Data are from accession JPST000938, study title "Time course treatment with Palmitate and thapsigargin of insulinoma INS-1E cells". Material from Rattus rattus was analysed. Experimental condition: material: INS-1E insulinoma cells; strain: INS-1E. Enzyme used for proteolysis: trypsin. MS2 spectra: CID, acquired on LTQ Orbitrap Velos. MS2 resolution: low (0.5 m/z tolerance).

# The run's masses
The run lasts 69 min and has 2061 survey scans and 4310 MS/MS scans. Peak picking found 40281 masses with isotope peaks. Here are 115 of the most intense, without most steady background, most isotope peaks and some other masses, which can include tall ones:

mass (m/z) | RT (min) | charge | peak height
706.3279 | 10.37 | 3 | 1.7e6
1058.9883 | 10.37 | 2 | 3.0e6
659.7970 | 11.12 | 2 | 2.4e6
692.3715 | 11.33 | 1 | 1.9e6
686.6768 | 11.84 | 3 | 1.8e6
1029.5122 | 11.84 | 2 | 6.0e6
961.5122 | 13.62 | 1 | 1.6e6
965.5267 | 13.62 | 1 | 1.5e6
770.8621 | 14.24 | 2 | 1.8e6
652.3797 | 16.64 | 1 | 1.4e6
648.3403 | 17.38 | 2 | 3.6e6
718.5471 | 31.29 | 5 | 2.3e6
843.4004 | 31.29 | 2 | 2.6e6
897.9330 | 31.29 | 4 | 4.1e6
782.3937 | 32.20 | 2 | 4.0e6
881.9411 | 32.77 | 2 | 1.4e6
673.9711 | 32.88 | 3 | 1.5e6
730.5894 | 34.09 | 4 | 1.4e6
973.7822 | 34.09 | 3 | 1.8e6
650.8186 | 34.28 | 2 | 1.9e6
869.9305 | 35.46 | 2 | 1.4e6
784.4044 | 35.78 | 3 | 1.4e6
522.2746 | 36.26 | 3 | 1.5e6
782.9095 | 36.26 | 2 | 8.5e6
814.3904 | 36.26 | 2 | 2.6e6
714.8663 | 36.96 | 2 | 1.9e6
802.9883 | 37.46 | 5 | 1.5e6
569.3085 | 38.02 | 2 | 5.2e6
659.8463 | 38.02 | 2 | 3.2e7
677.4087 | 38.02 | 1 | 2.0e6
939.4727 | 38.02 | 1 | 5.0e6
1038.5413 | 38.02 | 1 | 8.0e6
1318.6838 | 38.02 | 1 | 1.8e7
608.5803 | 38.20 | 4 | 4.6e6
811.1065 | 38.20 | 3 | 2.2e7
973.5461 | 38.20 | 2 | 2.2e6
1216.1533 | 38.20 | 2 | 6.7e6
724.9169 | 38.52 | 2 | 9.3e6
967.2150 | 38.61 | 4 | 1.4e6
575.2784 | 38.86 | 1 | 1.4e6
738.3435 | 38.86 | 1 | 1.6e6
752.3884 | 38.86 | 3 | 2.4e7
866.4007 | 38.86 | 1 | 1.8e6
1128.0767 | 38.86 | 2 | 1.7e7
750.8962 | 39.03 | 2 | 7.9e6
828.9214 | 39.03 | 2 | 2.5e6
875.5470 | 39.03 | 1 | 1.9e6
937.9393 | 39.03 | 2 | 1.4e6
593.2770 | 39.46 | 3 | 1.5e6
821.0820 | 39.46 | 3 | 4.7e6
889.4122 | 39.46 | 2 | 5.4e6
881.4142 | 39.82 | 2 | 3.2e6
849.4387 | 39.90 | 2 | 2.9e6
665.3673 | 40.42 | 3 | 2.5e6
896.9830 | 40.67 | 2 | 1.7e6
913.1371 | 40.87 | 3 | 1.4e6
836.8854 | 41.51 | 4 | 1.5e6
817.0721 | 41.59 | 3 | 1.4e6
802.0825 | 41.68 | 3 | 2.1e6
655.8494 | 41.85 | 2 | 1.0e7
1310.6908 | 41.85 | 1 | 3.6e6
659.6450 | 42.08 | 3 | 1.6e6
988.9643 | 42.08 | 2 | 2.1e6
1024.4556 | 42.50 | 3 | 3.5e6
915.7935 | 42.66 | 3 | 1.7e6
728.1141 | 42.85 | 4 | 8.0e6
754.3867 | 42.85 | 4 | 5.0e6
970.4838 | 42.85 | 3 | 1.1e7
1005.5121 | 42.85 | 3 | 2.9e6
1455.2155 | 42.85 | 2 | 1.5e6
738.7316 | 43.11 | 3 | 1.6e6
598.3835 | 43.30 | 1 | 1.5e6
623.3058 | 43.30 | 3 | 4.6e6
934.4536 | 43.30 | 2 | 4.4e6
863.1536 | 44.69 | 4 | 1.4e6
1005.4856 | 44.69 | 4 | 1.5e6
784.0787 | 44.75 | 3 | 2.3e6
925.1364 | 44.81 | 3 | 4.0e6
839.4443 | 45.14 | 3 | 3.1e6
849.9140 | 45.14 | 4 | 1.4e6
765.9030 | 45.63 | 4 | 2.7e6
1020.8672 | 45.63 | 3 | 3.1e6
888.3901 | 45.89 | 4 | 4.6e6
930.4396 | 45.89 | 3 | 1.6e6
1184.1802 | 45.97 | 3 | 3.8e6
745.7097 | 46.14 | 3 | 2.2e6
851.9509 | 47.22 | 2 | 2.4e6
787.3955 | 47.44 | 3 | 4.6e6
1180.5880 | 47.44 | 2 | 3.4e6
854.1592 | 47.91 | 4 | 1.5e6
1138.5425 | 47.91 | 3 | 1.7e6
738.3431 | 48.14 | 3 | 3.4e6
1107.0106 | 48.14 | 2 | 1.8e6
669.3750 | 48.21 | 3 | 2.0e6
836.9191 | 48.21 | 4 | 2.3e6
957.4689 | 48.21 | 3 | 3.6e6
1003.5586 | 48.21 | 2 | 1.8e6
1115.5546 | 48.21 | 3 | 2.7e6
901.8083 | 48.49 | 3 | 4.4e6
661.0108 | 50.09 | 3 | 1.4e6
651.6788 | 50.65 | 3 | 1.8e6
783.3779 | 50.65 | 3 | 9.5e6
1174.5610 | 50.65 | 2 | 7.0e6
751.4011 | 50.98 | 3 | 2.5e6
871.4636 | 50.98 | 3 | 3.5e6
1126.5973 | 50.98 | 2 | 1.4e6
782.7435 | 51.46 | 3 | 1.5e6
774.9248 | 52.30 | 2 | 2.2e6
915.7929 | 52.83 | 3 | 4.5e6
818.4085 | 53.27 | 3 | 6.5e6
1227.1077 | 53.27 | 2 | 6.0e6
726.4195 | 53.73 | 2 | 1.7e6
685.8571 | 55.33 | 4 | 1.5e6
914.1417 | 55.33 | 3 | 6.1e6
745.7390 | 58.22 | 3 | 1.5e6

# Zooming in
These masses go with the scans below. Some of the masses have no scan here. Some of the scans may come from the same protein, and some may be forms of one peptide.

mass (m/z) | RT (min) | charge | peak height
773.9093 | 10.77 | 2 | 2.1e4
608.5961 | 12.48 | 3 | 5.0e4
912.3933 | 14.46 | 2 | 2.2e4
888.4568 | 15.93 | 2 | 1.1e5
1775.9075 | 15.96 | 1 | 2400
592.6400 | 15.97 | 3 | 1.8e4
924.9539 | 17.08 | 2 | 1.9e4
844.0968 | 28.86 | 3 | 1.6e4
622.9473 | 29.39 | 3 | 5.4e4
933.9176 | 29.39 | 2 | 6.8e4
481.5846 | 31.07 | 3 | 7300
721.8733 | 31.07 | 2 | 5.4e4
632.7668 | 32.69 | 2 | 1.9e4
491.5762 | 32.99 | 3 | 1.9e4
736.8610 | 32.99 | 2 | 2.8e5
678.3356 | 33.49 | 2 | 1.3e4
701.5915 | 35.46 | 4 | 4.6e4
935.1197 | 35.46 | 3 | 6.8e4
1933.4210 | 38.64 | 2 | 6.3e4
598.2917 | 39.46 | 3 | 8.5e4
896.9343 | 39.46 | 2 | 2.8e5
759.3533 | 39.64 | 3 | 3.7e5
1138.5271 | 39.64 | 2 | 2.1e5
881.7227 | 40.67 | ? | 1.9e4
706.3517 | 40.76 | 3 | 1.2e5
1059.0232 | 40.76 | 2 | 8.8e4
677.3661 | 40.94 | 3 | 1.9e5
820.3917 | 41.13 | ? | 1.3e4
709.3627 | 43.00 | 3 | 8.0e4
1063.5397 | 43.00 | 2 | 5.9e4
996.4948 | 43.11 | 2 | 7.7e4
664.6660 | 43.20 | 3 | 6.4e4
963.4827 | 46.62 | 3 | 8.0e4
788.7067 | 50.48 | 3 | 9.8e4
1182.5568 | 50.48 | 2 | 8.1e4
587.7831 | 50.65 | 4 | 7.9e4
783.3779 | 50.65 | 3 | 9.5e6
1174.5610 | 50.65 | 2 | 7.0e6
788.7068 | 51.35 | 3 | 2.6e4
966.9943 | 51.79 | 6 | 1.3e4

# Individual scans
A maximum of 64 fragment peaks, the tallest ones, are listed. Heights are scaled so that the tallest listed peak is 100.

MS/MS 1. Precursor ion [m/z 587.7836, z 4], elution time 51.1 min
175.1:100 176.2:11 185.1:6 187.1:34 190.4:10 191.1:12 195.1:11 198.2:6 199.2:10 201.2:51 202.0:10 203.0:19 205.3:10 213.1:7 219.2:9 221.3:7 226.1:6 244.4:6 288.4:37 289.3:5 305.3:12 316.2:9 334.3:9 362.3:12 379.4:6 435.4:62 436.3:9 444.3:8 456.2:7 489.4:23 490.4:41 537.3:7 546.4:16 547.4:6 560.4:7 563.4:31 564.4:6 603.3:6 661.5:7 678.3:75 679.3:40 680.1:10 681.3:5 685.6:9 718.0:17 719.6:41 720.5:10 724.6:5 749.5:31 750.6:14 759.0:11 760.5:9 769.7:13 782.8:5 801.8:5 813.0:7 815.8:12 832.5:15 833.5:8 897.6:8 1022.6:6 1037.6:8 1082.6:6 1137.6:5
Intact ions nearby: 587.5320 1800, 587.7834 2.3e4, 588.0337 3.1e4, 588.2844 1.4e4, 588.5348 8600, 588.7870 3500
Marked peaks:
175.1	y1
288.4	y2
435.4	y3
563.4	y4
678.3	y5
749.5	y6
685.6	y12 2+
759.0	y13 2+
815.8	y14 2+
362.3	b1
490.4	b2
719.6	b4
832.5	b5
1137.6	b8
546.4	y4-NH3
718.0	b11-H2O 2+
334.3	a1
436.3	y3 isotope
547.4	y4-NH3 isotope
564.4	y4 isotope
679.3	y5 isotope
720.5	b4 isotope
750.6	y6 isotope
833.5	b5 isotope
Putative peptide: (itraq8)-GQNDLM(ox)GTAEDFADQFLR
Estimated probability: 99%
Source protein: Surfeit locus protein 1 (Surf4, A0A8L2UMZ7, Rattus norvegicus)

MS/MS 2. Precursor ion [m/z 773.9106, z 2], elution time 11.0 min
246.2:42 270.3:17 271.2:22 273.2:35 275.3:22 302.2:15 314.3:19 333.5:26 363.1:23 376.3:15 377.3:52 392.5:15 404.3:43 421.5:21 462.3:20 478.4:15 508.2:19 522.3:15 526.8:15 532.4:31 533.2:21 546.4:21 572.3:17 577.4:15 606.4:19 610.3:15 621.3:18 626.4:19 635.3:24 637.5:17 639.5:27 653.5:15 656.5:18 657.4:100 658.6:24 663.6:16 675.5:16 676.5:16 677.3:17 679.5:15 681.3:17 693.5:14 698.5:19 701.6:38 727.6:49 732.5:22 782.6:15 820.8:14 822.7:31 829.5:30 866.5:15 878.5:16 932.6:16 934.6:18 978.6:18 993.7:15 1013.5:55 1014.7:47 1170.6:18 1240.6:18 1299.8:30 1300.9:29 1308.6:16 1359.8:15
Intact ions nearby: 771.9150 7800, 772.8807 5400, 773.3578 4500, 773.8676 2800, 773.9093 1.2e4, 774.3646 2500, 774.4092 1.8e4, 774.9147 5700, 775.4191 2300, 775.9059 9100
Marked peaks: none
Putative peptide: no reliable match

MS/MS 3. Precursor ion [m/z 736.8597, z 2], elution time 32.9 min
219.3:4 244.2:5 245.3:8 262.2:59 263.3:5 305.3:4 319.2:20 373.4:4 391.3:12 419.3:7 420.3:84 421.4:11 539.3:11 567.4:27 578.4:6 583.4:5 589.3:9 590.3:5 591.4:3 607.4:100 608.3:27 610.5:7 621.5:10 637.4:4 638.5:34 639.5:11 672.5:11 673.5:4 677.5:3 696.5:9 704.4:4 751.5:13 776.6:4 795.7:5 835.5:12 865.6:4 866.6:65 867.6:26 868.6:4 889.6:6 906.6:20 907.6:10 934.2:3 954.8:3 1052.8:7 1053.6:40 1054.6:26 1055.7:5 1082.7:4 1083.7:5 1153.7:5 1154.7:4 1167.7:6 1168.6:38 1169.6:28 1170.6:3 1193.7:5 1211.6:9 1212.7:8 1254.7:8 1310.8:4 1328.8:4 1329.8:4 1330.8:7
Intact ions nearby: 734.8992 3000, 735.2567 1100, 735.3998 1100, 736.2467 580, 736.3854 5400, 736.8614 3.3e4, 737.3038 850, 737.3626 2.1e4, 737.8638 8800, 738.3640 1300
Marked peaks:
262.2	y2
391.3	y3
607.4	y5
835.5	y7
906.6	y8
1053.6	y9
420.3	b1
567.4	b2
638.5	b3
751.5	b4
866.6	b5
1082.7	b7
1211.6	b8
244.2	y2-H2O
245.3	y2-NH3
373.4	y3-H2O
589.3	y5-H2O
704.4	y6-H2O
889.6	y8-NH3
1193.7	b8-H2O
539.3	a2
610.5	a3
421.4	b1 isotope
608.3	y5 isotope
639.5	b3 isotope
867.6	b5 isotope
907.6	y8 isotope
1054.6	y9 isotope
1212.7	b8 isotope
Putative peptide: (itraq8)-DFALDSEESR
Estimated probability: 99%
Source protein: CCR4-NOT transcription complex, subunit 1 (Cnot1, G3V7M0, Rattus norvegicus)

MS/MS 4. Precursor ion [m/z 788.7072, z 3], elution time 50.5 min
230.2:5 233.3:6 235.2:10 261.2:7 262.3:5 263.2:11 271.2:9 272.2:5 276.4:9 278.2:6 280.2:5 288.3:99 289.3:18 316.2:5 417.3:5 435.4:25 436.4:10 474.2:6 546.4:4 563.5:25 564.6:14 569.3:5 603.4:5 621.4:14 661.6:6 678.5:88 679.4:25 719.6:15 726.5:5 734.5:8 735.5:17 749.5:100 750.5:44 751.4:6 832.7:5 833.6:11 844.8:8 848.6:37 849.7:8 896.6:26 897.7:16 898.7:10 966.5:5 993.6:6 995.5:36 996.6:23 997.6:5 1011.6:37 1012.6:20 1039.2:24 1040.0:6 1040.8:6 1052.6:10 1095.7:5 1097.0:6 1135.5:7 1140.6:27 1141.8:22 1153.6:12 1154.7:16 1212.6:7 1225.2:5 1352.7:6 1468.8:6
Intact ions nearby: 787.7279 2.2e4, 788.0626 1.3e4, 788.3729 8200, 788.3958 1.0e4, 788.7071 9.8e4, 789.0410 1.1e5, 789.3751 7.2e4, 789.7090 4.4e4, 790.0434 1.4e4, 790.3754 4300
Relative to scan 1, this peptide measures about 15.99 Da heavier. Recurring here: that scan's b4, b5, y2, y3, y4, y5 and y6. Moved by the same mass: scan 1's b8 to 1153.6.
Marked peaks:
288.3	y2
435.4	y3
563.5	y4
678.5	y5
749.5	y6
896.6	y7
1011.6	y8
1140.6	y9
719.6	b4
832.7	b5
995.5	b6
1052.6	b7
1153.6	b8
1468.8	b11
1039.2	b16 2+
1095.7	b17 2+
271.2	y2-NH3
546.4	y4-NH3
1352.7	y12-NH3
1135.5	b8-H2O
679.4	y5 isotope
750.5	y6 isotope
897.7	y7 isotope
996.6	b6 isotope
1012.6	y8 isotope
Putative peptide: (itraq8)-GQNDLM(diox)GTAEDFADQFLR
Estimated probability: 85%
Source protein: Surfeit locus protein 1 (Surf4, A0A8L2UMZ7, Rattus norvegicus)

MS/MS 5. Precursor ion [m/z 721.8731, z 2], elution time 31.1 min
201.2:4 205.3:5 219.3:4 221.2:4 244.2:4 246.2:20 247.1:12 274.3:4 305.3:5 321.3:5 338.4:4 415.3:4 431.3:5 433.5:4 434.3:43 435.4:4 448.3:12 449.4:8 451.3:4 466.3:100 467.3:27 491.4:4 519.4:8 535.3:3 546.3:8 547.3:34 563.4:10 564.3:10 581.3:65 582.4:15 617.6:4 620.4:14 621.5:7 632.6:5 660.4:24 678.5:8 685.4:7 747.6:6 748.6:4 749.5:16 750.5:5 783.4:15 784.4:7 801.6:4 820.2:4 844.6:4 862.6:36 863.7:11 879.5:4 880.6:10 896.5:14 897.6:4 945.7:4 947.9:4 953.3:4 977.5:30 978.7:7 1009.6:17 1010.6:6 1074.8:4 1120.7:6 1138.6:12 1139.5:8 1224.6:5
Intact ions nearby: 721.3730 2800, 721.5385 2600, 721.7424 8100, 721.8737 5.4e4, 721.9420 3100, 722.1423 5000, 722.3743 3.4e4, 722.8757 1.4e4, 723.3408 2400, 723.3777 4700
Marked peaks:
338.4	y2
466.3	y3
581.3	y4
783.4	y6
896.5	y7
1009.6	y8
434.3	b1
547.3	b2
660.4	b3
747.6	b4
862.6	b5
977.5	b6
321.3	y2-NH3
448.3	y3-H2O
879.5	y7-NH3
844.6	b5-H2O
519.4	a2
435.4	b1 isotope
467.3	y3 isotope
582.4	y4 isotope
748.6	b4 isotope
784.4	y6 isotope
863.7	b5 isotope
897.6	y7 isotope
978.7	b6 isotope
1010.6	y8 isotope
Putative peptide: (itraq8)-ELISDN(deam)QYR
Estimated probability: 99%
Source protein: DNA replication licensing factor MCM3 (Mcm3, D3ZFP4, Rattus norvegicus)

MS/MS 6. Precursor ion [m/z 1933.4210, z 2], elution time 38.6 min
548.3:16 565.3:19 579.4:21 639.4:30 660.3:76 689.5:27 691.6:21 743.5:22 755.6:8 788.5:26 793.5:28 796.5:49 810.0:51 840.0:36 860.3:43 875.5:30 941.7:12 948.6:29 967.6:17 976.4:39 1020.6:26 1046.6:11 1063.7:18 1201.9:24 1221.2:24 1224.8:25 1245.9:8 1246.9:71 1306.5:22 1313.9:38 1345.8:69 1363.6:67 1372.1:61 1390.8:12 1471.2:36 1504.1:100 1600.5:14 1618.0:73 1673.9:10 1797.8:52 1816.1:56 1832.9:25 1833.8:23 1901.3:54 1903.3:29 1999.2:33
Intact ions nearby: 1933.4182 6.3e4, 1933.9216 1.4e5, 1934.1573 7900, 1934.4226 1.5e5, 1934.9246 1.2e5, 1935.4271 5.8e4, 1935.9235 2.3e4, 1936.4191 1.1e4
Marked peaks:
579.4	y3
1020.6	y7
1245.9	y10
1504.1	y14
1618.0	y16
660.3	b7
788.5	b8
875.5	b9
1832.9	b20-H2O
1833.8	b20-H2O isotope
Putative peptide: (ac)-AESSAATQSPSVSSSSSGAEPSTLGGGGGSPGAC(cam)PALGAK(itraq8)
Estimated probability: 60%
Source protein: Reticulon-3 (Rtn3, Q6RJR6, Rattus norvegicus), if the peptide is right

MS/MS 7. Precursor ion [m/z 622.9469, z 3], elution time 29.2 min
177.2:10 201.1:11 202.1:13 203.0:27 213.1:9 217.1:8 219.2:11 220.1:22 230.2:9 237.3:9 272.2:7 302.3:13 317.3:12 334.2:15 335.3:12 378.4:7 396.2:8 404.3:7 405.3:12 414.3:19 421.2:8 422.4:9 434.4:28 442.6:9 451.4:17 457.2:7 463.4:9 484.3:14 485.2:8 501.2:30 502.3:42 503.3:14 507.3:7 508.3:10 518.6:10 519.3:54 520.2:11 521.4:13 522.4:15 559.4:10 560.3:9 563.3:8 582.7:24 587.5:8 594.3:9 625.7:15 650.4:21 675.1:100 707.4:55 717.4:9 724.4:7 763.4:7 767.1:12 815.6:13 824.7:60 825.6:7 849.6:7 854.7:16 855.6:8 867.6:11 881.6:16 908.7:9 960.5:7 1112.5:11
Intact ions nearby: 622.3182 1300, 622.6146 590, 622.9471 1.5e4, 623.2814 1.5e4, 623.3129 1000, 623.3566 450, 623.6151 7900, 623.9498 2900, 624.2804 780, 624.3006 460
Marked peaks:
220.1	y2
519.3	y5
378.4	y7 2+
442.6	y8 2+
507.3	y9 2+
717.4	y13 2+
434.4	b1
521.4	b2
650.4	b3
707.4	b4
1112.5	b7
675.1	b9 2+
767.1	b11 2+
824.7	b12 2+
881.6	b13 2+
202.1	y2-H2O
404.3	y4-H2O
502.3	y5-NH3
815.6	b12-H2O 2+
520.2	y5 isotope
Putative peptide: (itraq8)-ESEGFEEHVPSDNS
Estimated probability: 99%
Source protein: Protein yippee-like (Ypel5, A6HA10, Rattus norvegicus)

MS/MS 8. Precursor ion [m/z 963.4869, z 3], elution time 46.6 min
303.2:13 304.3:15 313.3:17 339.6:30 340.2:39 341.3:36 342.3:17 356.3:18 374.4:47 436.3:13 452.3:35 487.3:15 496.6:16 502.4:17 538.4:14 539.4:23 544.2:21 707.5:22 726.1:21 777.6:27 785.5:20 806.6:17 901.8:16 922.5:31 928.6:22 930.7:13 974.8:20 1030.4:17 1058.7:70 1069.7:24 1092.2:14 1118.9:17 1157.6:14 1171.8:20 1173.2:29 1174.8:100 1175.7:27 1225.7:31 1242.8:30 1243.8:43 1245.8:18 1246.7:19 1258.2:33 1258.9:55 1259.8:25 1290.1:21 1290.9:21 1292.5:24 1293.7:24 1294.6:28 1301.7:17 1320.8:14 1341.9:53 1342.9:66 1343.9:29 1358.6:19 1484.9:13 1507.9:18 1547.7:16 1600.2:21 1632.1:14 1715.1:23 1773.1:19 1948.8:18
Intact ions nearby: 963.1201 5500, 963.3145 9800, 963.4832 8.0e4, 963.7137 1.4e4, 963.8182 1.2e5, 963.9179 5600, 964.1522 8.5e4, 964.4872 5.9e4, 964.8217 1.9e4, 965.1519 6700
Marked peaks:
303.2	y2
374.4	y3
544.2	y5
707.5	y6
806.6	y7
1174.8	y11
1547.7	y15
1069.7	y21 2+
452.3	b1
539.4	b2
1058.7	b7
1171.8	b8
1242.8	b9
1341.9	b10
1715.1	b14
1173.2	b20 2+
1258.2	b22 2+
356.3	y3-H2O
Putative peptide: (itraq8)-FSPDGSYLAVGSNDGPVDVYAVAQR
Estimated probability: 99%
Source protein: EMAP like 6 (Eml6, A0ABK0LRF1, Rattus norvegicus)

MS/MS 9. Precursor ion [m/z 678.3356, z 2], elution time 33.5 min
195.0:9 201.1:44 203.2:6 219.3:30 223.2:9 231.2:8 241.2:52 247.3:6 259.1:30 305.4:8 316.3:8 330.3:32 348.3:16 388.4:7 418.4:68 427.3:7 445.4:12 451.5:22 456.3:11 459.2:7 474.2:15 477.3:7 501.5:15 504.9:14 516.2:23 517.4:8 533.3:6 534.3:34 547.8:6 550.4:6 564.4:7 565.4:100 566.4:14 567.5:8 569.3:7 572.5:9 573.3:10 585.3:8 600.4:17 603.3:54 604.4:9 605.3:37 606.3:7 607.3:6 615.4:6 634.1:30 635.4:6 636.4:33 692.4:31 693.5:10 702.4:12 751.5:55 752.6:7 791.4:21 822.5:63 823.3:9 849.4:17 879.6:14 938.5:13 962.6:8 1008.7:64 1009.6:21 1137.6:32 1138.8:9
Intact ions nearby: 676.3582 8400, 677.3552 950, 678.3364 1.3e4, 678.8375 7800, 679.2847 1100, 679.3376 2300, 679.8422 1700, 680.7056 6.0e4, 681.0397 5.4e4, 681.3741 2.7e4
Marked peaks:
219.3	y2
348.3	y3
477.3	y4
534.3	y5
605.3	y6
692.4	y7
791.4	y8
938.5	y9
418.4	b1
565.4	b2
751.5	b4
822.5	b5
879.6	b6
1008.7	b7
1137.6	b8
459.2	y4-H2O
516.2	y5-H2O
636.4	a3
517.4	y5-H2O isotope
566.4	b2 isotope
606.3	y6 isotope
693.5	y7 isotope
752.6	b4 isotope
1009.6	b7 isotope
1138.8	b8 isotope
Putative peptide: (itraq8)-LM(ox)VSAGEEEA
Estimated probability: 99%
Source protein: Sphingomyelin phosphodiesterase 3 (Smpd3, O35049, Rattus norvegicus)

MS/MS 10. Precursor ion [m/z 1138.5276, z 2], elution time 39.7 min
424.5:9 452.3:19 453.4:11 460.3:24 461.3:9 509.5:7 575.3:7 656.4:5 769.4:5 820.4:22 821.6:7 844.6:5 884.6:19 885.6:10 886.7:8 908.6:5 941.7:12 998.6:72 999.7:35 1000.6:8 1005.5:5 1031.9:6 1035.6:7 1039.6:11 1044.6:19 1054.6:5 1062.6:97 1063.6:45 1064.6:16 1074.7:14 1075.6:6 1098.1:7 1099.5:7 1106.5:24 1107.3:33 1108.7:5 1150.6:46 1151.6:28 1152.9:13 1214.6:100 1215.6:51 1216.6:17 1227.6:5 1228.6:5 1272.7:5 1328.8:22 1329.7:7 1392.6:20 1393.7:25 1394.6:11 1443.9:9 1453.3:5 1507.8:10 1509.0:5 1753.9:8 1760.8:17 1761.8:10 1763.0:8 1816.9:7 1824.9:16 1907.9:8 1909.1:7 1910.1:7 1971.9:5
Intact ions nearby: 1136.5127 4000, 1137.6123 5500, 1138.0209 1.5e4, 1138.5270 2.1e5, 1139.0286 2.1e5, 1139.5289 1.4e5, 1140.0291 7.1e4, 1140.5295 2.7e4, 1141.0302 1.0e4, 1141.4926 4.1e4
Marked peaks:
460.3	y4
575.3	y5
908.6	y8
1005.5	y9
1062.6	y10
1392.6	y13
1507.8	y14
1824.9	y17
452.3	b1
509.5	b2
656.4	b3
769.4	b4
1099.5	b7
1214.6	b8
1816.9	b14
1971.9	b16-NH3
424.5	a1
884.6	b5 or y16 2+
461.3	y4 isotope
1063.6	y10 isotope
1215.6	b8 isotope
Putative peptide: (itraq8)-FGM(ox)LDTNDGPGM(ox)EDTALR
Estimated probability: 99%
Source protein: Myosin phosphatase Rho-interacting protein (Mprip, Q9ERE6, Rattus norvegicus)

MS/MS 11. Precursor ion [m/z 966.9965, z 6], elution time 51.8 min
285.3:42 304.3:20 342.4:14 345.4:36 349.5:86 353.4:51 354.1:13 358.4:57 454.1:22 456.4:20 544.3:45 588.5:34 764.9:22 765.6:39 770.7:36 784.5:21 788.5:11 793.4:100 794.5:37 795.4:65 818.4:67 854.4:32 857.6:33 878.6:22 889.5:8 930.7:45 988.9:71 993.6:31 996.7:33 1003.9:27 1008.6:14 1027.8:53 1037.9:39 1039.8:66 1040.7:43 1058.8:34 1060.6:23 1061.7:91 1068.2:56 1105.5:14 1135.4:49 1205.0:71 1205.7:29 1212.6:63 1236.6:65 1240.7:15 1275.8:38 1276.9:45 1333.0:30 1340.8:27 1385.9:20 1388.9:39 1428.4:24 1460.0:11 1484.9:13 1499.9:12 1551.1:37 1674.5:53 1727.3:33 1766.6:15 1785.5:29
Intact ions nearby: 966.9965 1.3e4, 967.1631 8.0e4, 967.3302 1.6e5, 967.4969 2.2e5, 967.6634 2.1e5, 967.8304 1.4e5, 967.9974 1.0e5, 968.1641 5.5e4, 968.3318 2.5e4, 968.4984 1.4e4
Marked peaks: none
Putative peptide: none found

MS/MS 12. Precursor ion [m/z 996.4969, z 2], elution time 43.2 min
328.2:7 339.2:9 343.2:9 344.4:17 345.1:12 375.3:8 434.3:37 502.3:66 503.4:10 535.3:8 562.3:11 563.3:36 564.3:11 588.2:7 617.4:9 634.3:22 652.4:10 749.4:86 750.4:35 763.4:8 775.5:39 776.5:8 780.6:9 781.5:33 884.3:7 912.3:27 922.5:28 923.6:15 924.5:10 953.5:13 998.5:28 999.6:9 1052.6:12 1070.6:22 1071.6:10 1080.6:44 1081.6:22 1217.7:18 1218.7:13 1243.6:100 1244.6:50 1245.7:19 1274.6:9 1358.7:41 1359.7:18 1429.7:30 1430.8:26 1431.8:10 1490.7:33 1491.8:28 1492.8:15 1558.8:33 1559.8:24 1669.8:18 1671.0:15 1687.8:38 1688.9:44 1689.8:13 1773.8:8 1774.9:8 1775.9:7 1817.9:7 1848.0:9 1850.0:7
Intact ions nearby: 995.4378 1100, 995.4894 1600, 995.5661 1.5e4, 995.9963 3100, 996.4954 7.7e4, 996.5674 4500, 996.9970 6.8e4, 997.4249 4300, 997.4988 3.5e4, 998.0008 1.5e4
Marked peaks:
502.3	y4
617.4	y5
775.5	y7
922.5	y8
1080.6	y10
1243.6	y11
1358.7	y12
1429.7	y13
1558.8	y14
434.3	b1
563.3	b2
634.3	b3
749.4	b4
912.3	b5
1070.6	b7
1217.7	b8
1274.6	b9
1490.7	b11
1817.9	b14
1052.6	b7-H2O
535.3	a2
884.3	a5
503.4	y4 isotope
564.3	b2 isotope
750.4	b4 isotope
776.5	y7 isotope
923.6	y8 isotope
1071.6	b7 isotope
1081.6	y10 isotope
1218.7	b8 isotope
1244.6	y11 isotope
1359.7	y12 isotope
1430.8	y13 isotope
1491.8	b11 isotope
1559.8	y14 isotope
Putative peptide: (itraq8)-EEADYSAFGTDTLIR
Estimated probability: 99%
Source protein: Par-6 (Partitioning defective 6) homolog beta (C. elegans) (Predicted) (Pard6b, A6JXM9, Rattus norvegicus)

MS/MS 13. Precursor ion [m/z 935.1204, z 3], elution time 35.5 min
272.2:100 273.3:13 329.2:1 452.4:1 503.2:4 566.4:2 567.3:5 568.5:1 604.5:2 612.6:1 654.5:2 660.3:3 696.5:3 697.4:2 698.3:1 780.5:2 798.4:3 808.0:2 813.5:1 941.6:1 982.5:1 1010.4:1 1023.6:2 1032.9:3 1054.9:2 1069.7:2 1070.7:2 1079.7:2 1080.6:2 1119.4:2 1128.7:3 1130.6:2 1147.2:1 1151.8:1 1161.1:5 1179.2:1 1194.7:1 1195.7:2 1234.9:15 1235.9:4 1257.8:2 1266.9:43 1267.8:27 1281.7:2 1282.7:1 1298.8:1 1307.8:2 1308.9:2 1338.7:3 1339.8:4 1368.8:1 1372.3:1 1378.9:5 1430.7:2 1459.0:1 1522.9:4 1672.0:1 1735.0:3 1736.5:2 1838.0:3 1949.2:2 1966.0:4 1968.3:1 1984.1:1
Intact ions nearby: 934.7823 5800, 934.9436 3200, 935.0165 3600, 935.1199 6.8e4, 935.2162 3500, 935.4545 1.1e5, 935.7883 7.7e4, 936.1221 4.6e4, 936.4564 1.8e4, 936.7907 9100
Marked peaks:
272.2	y2
654.5	y6
1069.7	y10
1281.7	y12
1368.8	y13
1119.4	y21 2+
567.3	b2
696.5	b3
1079.7	b6
1378.9	b9
1522.9	b11
1735.0	b13
1266.9	b21 2+
697.4	b3 isotope
1080.6	b6 isotope
1282.7	y12 isotope
Putative peptide: (itraq8)-M(ox)DEQRVDLAGSPDQEASGLPDPR
Estimated probability: 99%
Source protein: G-protein-signaling modulator 1 (Gpsm1, Q9R080, Rattus norvegicus)

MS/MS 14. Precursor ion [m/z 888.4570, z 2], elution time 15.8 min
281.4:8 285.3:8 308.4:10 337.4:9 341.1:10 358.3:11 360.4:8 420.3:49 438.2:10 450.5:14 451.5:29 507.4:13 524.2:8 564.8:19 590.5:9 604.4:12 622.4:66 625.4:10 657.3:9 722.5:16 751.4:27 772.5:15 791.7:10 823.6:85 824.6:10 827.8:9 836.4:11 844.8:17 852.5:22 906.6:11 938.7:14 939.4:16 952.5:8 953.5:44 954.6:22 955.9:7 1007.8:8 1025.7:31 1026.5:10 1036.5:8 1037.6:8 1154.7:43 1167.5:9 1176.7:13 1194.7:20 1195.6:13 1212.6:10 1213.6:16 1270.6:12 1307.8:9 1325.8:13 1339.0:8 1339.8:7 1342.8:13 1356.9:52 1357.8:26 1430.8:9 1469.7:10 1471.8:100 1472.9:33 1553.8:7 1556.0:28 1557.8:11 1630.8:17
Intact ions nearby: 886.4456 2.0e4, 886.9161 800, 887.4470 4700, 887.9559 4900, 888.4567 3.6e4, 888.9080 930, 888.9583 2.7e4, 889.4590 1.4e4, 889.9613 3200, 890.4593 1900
Marked peaks:
451.5	y1
722.5	y4
823.6	y5
938.7	y6
1025.7	y7
1154.7	y8
1356.9	y10
420.3	b1
507.4	b2
622.4	b3
751.4	b4
953.5	b6
1212.6	b9
1325.8	b10
1007.8	y7-H2O
604.4	b3-H2O
1036.5	b7-H2O
1037.6	b7-NH3
1194.7	b9-H2O
824.6	y5 isotope
954.6	b6 isotope
1026.5	y7 isotope
1195.6	b9-H2O isotope
1357.8	y10 isotope
Putative peptide: (itraq8)-DSDESDTSALK(itraq8)
Estimated probability: 99%
Source protein: Dedicator of cytokinesis 11 (Dock11, A0A0G2JV16, Rattus norvegicus)

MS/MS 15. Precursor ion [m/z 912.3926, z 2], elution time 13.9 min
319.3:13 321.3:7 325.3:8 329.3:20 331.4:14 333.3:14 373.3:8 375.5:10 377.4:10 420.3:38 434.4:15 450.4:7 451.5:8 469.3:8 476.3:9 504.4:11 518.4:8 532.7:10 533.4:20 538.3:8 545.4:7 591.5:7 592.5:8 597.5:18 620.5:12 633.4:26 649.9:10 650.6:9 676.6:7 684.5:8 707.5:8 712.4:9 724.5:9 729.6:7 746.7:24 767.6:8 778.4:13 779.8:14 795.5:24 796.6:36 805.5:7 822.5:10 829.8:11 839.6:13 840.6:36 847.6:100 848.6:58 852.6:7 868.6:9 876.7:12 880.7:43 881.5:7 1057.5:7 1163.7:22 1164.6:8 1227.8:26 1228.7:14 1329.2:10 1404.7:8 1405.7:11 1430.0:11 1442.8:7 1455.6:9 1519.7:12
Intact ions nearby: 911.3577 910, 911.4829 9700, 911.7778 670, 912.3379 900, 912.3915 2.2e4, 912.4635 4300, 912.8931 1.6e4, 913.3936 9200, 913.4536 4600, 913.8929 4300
Marked peaks:
469.3	y3
597.5	y4
712.4	y5
1057.5	y8
1404.7	y11
420.3	b1
533.4	b2
620.5	b3
767.6	b4
1227.8	b8
321.3	y2-NH3
592.5	a3
1228.7	b8 isotope
Putative peptide: (itraq8)-DLSM(ox)SEEDQMM(diox)R
Estimated probability: 20%
Alternative assignments: (itraq8)-DLSM(ox)SEEDQM(diox)MR, 15%
Localization is not certain.
Source protein: E3 ubiquitin-protein ligase HUWE1 (Huwe1, P51593, Rattus norvegicus), if the peptide is right

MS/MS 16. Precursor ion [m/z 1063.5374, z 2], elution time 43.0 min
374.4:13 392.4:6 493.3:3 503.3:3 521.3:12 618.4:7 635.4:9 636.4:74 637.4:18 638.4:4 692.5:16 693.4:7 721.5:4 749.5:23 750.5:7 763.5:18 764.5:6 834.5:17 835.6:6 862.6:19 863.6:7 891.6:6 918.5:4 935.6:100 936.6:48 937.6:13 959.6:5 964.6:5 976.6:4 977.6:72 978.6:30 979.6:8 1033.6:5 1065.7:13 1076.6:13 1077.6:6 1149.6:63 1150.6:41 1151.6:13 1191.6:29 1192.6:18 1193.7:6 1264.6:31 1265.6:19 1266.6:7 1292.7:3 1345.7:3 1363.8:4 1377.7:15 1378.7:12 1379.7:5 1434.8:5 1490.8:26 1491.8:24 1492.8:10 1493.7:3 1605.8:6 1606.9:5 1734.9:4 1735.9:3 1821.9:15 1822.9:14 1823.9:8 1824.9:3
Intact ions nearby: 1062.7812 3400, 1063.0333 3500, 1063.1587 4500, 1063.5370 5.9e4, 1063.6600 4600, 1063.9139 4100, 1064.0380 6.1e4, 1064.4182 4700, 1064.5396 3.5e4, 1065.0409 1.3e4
Marked peaks:
635.4	y5
692.5	y6
763.5	y7
834.5	y8
935.6	y9
1149.6	y11
1264.6	y12
1377.7	y13
1490.8	y14
1605.8	y15
1734.9	y16
392.4	b1
521.3	b2
636.4	b3
749.5	b4
862.6	b5
977.6	b6
1076.6	b7
1191.6	b8
1292.7	b9
1363.8	b10
1434.8	b11
1823.9	b15
918.5	y9-NH3
1033.6	y10-NH3
503.3	b2-H2O
959.6	b6-H2O
1345.7	b10-H2O
493.3	a2
721.5	a4
637.4	b3 isotope
693.4	y6 isotope
750.5	b4 isotope
764.5	y7 isotope
835.6	y8 isotope
863.6	b5 isotope
936.6	y9 isotope
978.6	b6 isotope
1077.6	b7 isotope
1150.6	y11 isotope
1192.6	b8 isotope
1265.6	y12 isotope
1378.7	y13 isotope
1606.9	y15 isotope
1735.9	y16 isotope
1824.9	b15 isotope
Putative peptide: (itraq8)-SEDLLDVDTAAGGFQQR
Estimated probability: 99%
Source protein: F-box only protein 3 (Fbxo3, D4ABP9, Rattus norvegicus)

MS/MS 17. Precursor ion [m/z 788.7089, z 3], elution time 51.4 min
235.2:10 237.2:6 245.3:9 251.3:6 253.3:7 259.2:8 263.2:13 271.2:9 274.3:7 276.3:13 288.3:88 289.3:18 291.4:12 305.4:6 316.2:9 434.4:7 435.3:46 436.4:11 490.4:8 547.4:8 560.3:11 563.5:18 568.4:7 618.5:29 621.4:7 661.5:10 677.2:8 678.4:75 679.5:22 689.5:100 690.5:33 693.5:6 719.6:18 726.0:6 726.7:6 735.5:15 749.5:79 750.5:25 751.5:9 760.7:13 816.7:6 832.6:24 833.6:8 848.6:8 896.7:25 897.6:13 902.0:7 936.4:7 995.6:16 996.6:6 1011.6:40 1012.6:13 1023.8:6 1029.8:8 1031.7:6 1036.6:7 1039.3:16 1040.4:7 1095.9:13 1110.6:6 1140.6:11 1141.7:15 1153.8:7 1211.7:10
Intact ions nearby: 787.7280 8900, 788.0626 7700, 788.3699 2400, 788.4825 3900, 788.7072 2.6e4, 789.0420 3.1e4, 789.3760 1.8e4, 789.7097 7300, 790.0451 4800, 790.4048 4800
The same precursor as scan 4. The peaks in common include that scan's y2, y3, y4, y5, y6, y7, y8 and y9.
Marked peaks:
288.3	y2
435.3	y3
563.5	y4
678.4	y5
749.5	y6
896.7	y7
1011.6	y8
1140.6	y9
1211.7	y10
490.4	b2
719.6	b4
832.6	b5
995.6	b6
1153.8	b8
1039.3	b16 2+
1095.9	b17 2+
271.2	y2-NH3
661.5	y5-NH3
726.0	b11-H2O 2+
436.4	y3 isotope
679.5	y5 isotope
750.5	y6 isotope
833.6	b5 isotope
897.6	y7 isotope
996.6	b6 isotope
1012.6	y8 isotope
Putative peptide: (itraq8)-GQNDLM(diox)GTAEDFADQFLR
Estimated probability: 90%
Source protein: Surfeit locus protein 1 (Surf4, A0A8L2UMZ7, Rattus norvegicus)

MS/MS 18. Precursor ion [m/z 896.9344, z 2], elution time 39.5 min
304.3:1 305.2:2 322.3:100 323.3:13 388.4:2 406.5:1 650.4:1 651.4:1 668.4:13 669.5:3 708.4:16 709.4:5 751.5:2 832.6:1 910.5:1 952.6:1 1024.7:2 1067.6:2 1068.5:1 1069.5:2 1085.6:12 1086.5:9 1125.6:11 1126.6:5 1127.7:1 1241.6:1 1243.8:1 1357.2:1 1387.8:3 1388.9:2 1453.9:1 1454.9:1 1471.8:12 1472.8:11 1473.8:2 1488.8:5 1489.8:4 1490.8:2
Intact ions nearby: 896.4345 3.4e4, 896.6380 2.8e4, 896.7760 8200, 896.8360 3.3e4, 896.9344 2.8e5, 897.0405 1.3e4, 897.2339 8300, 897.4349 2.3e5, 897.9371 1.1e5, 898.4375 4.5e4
Marked peaks:
322.3	y2
708.4	y6
1125.6	y10
1387.8	y12
668.4	b3
1085.6	b7
1471.8	b11
304.3	y2-H2O
650.4	b3-H2O
751.5	b4-H2O
952.6	b6-H2O
1067.6	b7-H2O
669.5	b3 isotope
709.4	y6 isotope
1086.5	b7 isotope
1126.6	y10 isotope
1388.9	y12 isotope
1472.8	b11 isotope
Putative peptide: (itraq8)-TFDTNSDGTIDFR
Estimated probability: 99%
Source protein: Neuron-specific calcium-binding protein hippocalcin (Hpca, P84076, Rattus norvegicus) (or a close relative)

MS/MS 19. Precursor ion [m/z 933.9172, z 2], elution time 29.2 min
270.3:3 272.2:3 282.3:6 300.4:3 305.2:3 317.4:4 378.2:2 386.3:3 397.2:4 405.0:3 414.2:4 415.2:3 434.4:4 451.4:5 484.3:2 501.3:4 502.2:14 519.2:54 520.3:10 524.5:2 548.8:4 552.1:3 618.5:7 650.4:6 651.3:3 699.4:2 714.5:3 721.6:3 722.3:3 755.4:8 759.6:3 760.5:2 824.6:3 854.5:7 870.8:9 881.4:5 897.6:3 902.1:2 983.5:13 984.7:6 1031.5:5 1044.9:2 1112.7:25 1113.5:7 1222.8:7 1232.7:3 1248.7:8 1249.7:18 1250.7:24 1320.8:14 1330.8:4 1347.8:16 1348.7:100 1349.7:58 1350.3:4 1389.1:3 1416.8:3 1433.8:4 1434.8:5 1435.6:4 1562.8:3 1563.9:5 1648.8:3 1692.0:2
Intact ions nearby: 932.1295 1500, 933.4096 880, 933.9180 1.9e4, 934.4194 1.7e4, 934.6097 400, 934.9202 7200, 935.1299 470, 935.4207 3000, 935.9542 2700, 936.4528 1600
The same neutral mass as scan 7, at another charge and at about the same time. The peaks in common include scan 7's b1, b3, b7, y5 and y7 2+.
Marked peaks:
519.2	y5
618.5	y6
755.4	y7
378.2	y7 2+
434.4	b1
650.4	b3
854.5	b5
983.5	b6
1112.7	b7
1249.7	b8
1348.7	b9
501.3	y5-H2O
502.2	y5-NH3
1330.8	b9-H2O
1320.8	a9
520.3	y5 isotope
651.3	b3 isotope
1113.5	b7 isotope
1349.7	b9 isotope
Putative peptide: (itraq8)-ESEGFEEHVPSDNS
Estimated probability: 99%
Source protein: Protein yippee-like (Ypel5, A6HA10, Rattus norvegicus)

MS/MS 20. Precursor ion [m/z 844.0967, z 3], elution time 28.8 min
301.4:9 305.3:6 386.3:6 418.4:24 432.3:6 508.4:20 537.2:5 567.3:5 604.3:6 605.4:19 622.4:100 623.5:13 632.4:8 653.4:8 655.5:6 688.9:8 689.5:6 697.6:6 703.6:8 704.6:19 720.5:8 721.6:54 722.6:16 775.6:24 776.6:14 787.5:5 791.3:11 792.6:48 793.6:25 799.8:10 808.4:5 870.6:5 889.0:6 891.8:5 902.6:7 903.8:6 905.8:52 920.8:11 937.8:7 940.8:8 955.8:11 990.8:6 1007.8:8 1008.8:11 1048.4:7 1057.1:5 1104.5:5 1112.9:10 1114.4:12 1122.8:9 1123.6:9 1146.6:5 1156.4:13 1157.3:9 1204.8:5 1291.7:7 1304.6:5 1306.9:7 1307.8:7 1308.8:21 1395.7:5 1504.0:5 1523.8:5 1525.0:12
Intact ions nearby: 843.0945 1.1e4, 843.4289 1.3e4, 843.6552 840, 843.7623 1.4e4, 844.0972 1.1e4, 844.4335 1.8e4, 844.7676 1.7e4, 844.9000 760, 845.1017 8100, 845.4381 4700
Marked peaks:
604.3	y5
1008.8	y9
1523.8	y13
791.3	y14 2+
940.8	y16 2+
920.8	b13 2+
1114.4	b17 2+
632.4	y11-H2O 2+
688.9	y12-H2O 2+
Putative peptide: (itraq8)-MNTWLGELWSFAVSSDVQR
Estimated probability: 35%
Source protein: Isoform 1E of Gamma-aminobutyric acid type B receptor subunit 1 (Gabbr1, Q9Z0U4-1, Rattus norvegicus), if the peptide is right

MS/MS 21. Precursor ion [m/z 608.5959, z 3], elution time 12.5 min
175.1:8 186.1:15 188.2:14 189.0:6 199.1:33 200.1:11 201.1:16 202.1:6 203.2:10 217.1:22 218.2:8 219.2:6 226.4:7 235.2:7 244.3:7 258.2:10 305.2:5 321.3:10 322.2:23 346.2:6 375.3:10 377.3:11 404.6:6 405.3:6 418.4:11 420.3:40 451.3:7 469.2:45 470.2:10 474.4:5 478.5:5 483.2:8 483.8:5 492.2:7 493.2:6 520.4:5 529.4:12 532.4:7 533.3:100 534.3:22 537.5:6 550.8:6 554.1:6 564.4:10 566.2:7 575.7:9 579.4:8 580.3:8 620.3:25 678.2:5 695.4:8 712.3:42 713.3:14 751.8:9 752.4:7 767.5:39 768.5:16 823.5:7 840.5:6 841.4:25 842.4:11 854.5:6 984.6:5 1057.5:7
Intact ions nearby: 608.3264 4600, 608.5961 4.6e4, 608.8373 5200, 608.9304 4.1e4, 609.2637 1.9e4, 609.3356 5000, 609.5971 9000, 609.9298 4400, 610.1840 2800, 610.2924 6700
Marked peaks:
175.1	y1
469.2	y3
235.2	y3 2+
712.3	y5
841.4	y6
1057.5	y8
529.4	y8 2+
420.3	b1
533.3	b2
620.3	b3
767.5	b4
854.5	b5
492.2	b6 2+
579.4	y4-H2O
580.3	y4-NH3
483.2	b6-H2O 2+
470.2	y3 isotope
534.3	b2 isotope
713.3	y5 isotope
768.5	b4 isotope
842.4	y6 isotope
Putative peptide: (itraq8)-DLSM(ox)SEEDQMM(diox)R
Estimated probability: 60%
Alternative assignments: (itraq8)-DLSM(ox)SEEDQM(diox)MR, 25%
Localization is not certain.
Source protein: E3 ubiquitin-protein ligase HUWE1 (Huwe1, P51593, Rattus norvegicus)

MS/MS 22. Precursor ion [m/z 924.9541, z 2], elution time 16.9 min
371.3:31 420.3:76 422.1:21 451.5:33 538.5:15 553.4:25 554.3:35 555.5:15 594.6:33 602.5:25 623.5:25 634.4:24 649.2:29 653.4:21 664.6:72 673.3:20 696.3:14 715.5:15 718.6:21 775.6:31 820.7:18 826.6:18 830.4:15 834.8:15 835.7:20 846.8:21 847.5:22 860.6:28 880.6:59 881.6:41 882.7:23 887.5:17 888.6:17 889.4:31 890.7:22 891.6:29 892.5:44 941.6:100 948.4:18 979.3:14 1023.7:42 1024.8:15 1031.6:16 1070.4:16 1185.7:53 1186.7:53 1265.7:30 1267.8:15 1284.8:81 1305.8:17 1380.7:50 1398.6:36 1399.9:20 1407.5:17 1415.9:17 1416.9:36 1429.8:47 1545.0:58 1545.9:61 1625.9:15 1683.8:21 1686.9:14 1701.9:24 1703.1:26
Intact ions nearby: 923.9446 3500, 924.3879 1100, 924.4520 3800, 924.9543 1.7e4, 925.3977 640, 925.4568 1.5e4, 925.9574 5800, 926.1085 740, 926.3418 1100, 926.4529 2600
Marked peaks:
451.5	y1
664.6	y3
1023.7	y6
1429.8	y9
715.5	y9 2+
420.3	b1
826.6	b4
941.6	b5
1185.7	b7
1284.8	b8
890.7	y5-H2O
891.6	y5-NH3
1380.7	b9-H2O
1024.8	y6 isotope
Putative peptide: (itraq8)-DYENDEDVNK(itraq8)
Estimated probability: 95%
Source protein: Trafficking protein particle complex subunit 3 (Trappc3, Q5U1Z2, Rattus norvegicus)

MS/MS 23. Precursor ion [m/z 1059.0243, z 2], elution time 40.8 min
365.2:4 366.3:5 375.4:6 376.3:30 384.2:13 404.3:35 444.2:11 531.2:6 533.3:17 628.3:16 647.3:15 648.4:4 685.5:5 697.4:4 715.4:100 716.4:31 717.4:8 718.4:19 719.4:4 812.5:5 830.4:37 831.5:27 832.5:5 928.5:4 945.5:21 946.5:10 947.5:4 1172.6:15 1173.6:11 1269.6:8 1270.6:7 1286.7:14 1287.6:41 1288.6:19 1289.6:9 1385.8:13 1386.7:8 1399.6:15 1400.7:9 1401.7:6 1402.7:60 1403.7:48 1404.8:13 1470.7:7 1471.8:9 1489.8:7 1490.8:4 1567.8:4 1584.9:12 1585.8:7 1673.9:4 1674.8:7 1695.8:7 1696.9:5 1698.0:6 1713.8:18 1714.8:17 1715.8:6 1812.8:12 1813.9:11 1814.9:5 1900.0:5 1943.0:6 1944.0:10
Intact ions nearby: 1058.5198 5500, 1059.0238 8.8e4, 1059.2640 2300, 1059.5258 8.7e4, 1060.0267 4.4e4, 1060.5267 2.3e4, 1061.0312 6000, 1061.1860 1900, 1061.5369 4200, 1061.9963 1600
Marked peaks:
444.2	y4
531.2	y5
628.3	y6
715.4	y7
830.4	y8
1286.7	y12
1399.6	y13
1470.7	y14
1584.9	y15
1713.8	y16
404.3	b1
533.3	b2
647.3	b3
718.4	b4
831.5	b5
945.5	b6
1287.6	b9
1402.7	b10
1489.8	b11
1673.9	b13
1943.0	b16
697.4	y7-H2O
812.5	y8-H2O
1567.8	y15-NH3
1695.8	y16-H2O
928.5	b6-NH3
1385.8	b10-NH3
1471.8	b11-H2O
376.3	a1
1172.6	y11 or b8
1269.6	b9-H2O or y12-NH3
648.4	b3 isotope
716.4	y7 isotope
719.4	b4 isotope
832.5	b5 isotope
946.5	b6 isotope
1288.6	b9 isotope
1386.7	b10-NH3 isotope
1400.7	y13 isotope
1403.7	b10 isotope
1490.8	b11 isotope
1585.8	y15 isotope
1696.9	y16-H2O isotope
1714.8	y16 isotope
Putative peptide: (itraq8)-VENALNNLDDSPSPGDR
Estimated probability: 99%
Source protein: Protein Shroom2 (Shroom2, Q7TP36, Rattus norvegicus)

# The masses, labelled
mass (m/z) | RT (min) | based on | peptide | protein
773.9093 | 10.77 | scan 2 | unknown | -
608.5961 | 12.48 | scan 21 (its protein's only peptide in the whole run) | (itraq8)-DLSM(ox)SEEDQMM(diox)R (site uncertain) | Huwe1 (rests on one peptide)
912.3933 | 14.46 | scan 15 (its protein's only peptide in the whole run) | (itraq8)-DLSM(ox)SEEDQMM(diox)R (only a guess) | Huwe1, if the peptide is right (rests on one peptide)
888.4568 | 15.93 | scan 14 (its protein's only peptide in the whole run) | (itraq8)-DSDESDTSALK(itraq8) | Dock11 (rests on one peptide)
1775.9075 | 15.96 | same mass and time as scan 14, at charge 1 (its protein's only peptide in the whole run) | (itraq8)-DSDESDTSALK(itraq8) | Dock11 (rests on one peptide)
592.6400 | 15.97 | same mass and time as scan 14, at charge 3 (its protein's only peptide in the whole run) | (itraq8)-DSDESDTSALK(itraq8) | Dock11 (rests on one peptide)
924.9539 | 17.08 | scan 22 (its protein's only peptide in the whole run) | (itraq8)-DYENDEDVNK(itraq8) | Trappc3 (rests on one peptide)
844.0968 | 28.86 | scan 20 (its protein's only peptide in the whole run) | (itraq8)-MNTWLGELWSFAVSSDVQR (only a guess) | Gabbr1, if the peptide is right (rests on one peptide)
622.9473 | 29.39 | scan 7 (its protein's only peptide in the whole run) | (itraq8)-ESEGFEEHVPSDNS | Ypel5 (rests on one peptide)
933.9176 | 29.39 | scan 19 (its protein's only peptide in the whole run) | (itraq8)-ESEGFEEHVPSDNS | Ypel5 (rests on one peptide)
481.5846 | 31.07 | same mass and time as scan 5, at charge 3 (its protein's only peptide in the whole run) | (itraq8)-ELISDN(deam)QYR | Mcm3 (rests on one peptide)
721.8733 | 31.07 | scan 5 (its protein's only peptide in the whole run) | (itraq8)-ELISDN(deam)QYR | Mcm3 (rests on one peptide)
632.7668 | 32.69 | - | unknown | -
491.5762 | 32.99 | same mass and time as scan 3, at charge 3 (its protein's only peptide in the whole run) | (itraq8)-DFALDSEESR | Cnot1 (rests on one peptide)
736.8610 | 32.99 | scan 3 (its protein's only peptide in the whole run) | (itraq8)-DFALDSEESR | Cnot1 (rests on one peptide)
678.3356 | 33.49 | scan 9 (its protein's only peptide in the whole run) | (itraq8)-LM(ox)VSAGEEEA | Smpd3 (rests on one peptide)
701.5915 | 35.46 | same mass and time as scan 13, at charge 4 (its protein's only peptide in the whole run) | (itraq8)-M(ox)DEQRVDLAGSPDQEASGLPDPR | Gpsm1 (rests on one peptide)
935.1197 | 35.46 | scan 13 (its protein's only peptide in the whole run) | (itraq8)-M(ox)DEQRVDLAGSPDQEASGLPDPR | Gpsm1 (rests on one peptide)
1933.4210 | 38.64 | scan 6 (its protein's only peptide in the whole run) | (ac)-AESSAATQSPSVSSSSSGAEPSTLGGGGGSPGAC(cam)PALGAK(itraq8) (uncertain) | Rtn3, if the peptide is right (rests on one peptide)
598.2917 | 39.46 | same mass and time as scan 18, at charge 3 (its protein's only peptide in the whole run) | (itraq8)-TFDTNSDGTIDFR | Hpca (or a close relative) (rests on one peptide)
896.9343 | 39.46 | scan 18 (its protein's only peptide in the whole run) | (itraq8)-TFDTNSDGTIDFR | Hpca (or a close relative) (rests on one peptide)
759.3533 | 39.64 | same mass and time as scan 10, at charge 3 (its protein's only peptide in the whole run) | (itraq8)-FGM(ox)LDTNDGPGM(ox)EDTALR | Mprip (rests on one peptide)
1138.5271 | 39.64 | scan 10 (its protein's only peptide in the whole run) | (itraq8)-FGM(ox)LDTNDGPGM(ox)EDTALR | Mprip (rests on one peptide)
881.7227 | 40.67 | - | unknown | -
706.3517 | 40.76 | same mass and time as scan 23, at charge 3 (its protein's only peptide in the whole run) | (itraq8)-VENALNNLDDSPSPGDR | Shroom2 (rests on one peptide)
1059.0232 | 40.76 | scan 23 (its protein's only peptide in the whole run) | (itraq8)-VENALNNLDDSPSPGDR | Shroom2 (rests on one peptide)
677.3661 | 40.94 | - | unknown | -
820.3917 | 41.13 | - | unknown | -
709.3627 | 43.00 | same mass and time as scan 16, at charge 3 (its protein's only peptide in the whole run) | (itraq8)-SEDLLDVDTAAGGFQQR | Fbxo3 (rests on one peptide)
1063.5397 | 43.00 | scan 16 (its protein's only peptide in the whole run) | (itraq8)-SEDLLDVDTAAGGFQQR | Fbxo3 (rests on one peptide)
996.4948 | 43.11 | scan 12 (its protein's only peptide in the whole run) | (itraq8)-EEADYSAFGTDTLIR | Pard6b (rests on one peptide)
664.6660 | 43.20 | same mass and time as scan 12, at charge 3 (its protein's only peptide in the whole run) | (itraq8)-EEADYSAFGTDTLIR | Pard6b (rests on one peptide)
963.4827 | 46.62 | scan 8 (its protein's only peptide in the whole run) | (itraq8)-FSPDGSYLAVGSNDGPVDVYAVAQR | Eml6 (rests on one peptide)
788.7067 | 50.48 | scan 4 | (itraq8)-GQNDLM(diox)GTAEDFADQFLR | Surf4
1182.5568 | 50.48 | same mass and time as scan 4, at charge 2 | (itraq8)-GQNDLM(diox)GTAEDFADQFLR | Surf4
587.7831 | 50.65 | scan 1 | (itraq8)-GQNDLM(ox)GTAEDFADQFLR | Surf4
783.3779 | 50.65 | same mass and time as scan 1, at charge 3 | (itraq8)-GQNDLM(ox)GTAEDFADQFLR | Surf4
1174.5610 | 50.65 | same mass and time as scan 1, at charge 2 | (itraq8)-GQNDLM(ox)GTAEDFADQFLR | Surf4
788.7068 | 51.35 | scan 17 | (itraq8)-GQNDLM(diox)GTAEDFADQFLR | Surf4
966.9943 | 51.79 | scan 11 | unknown | -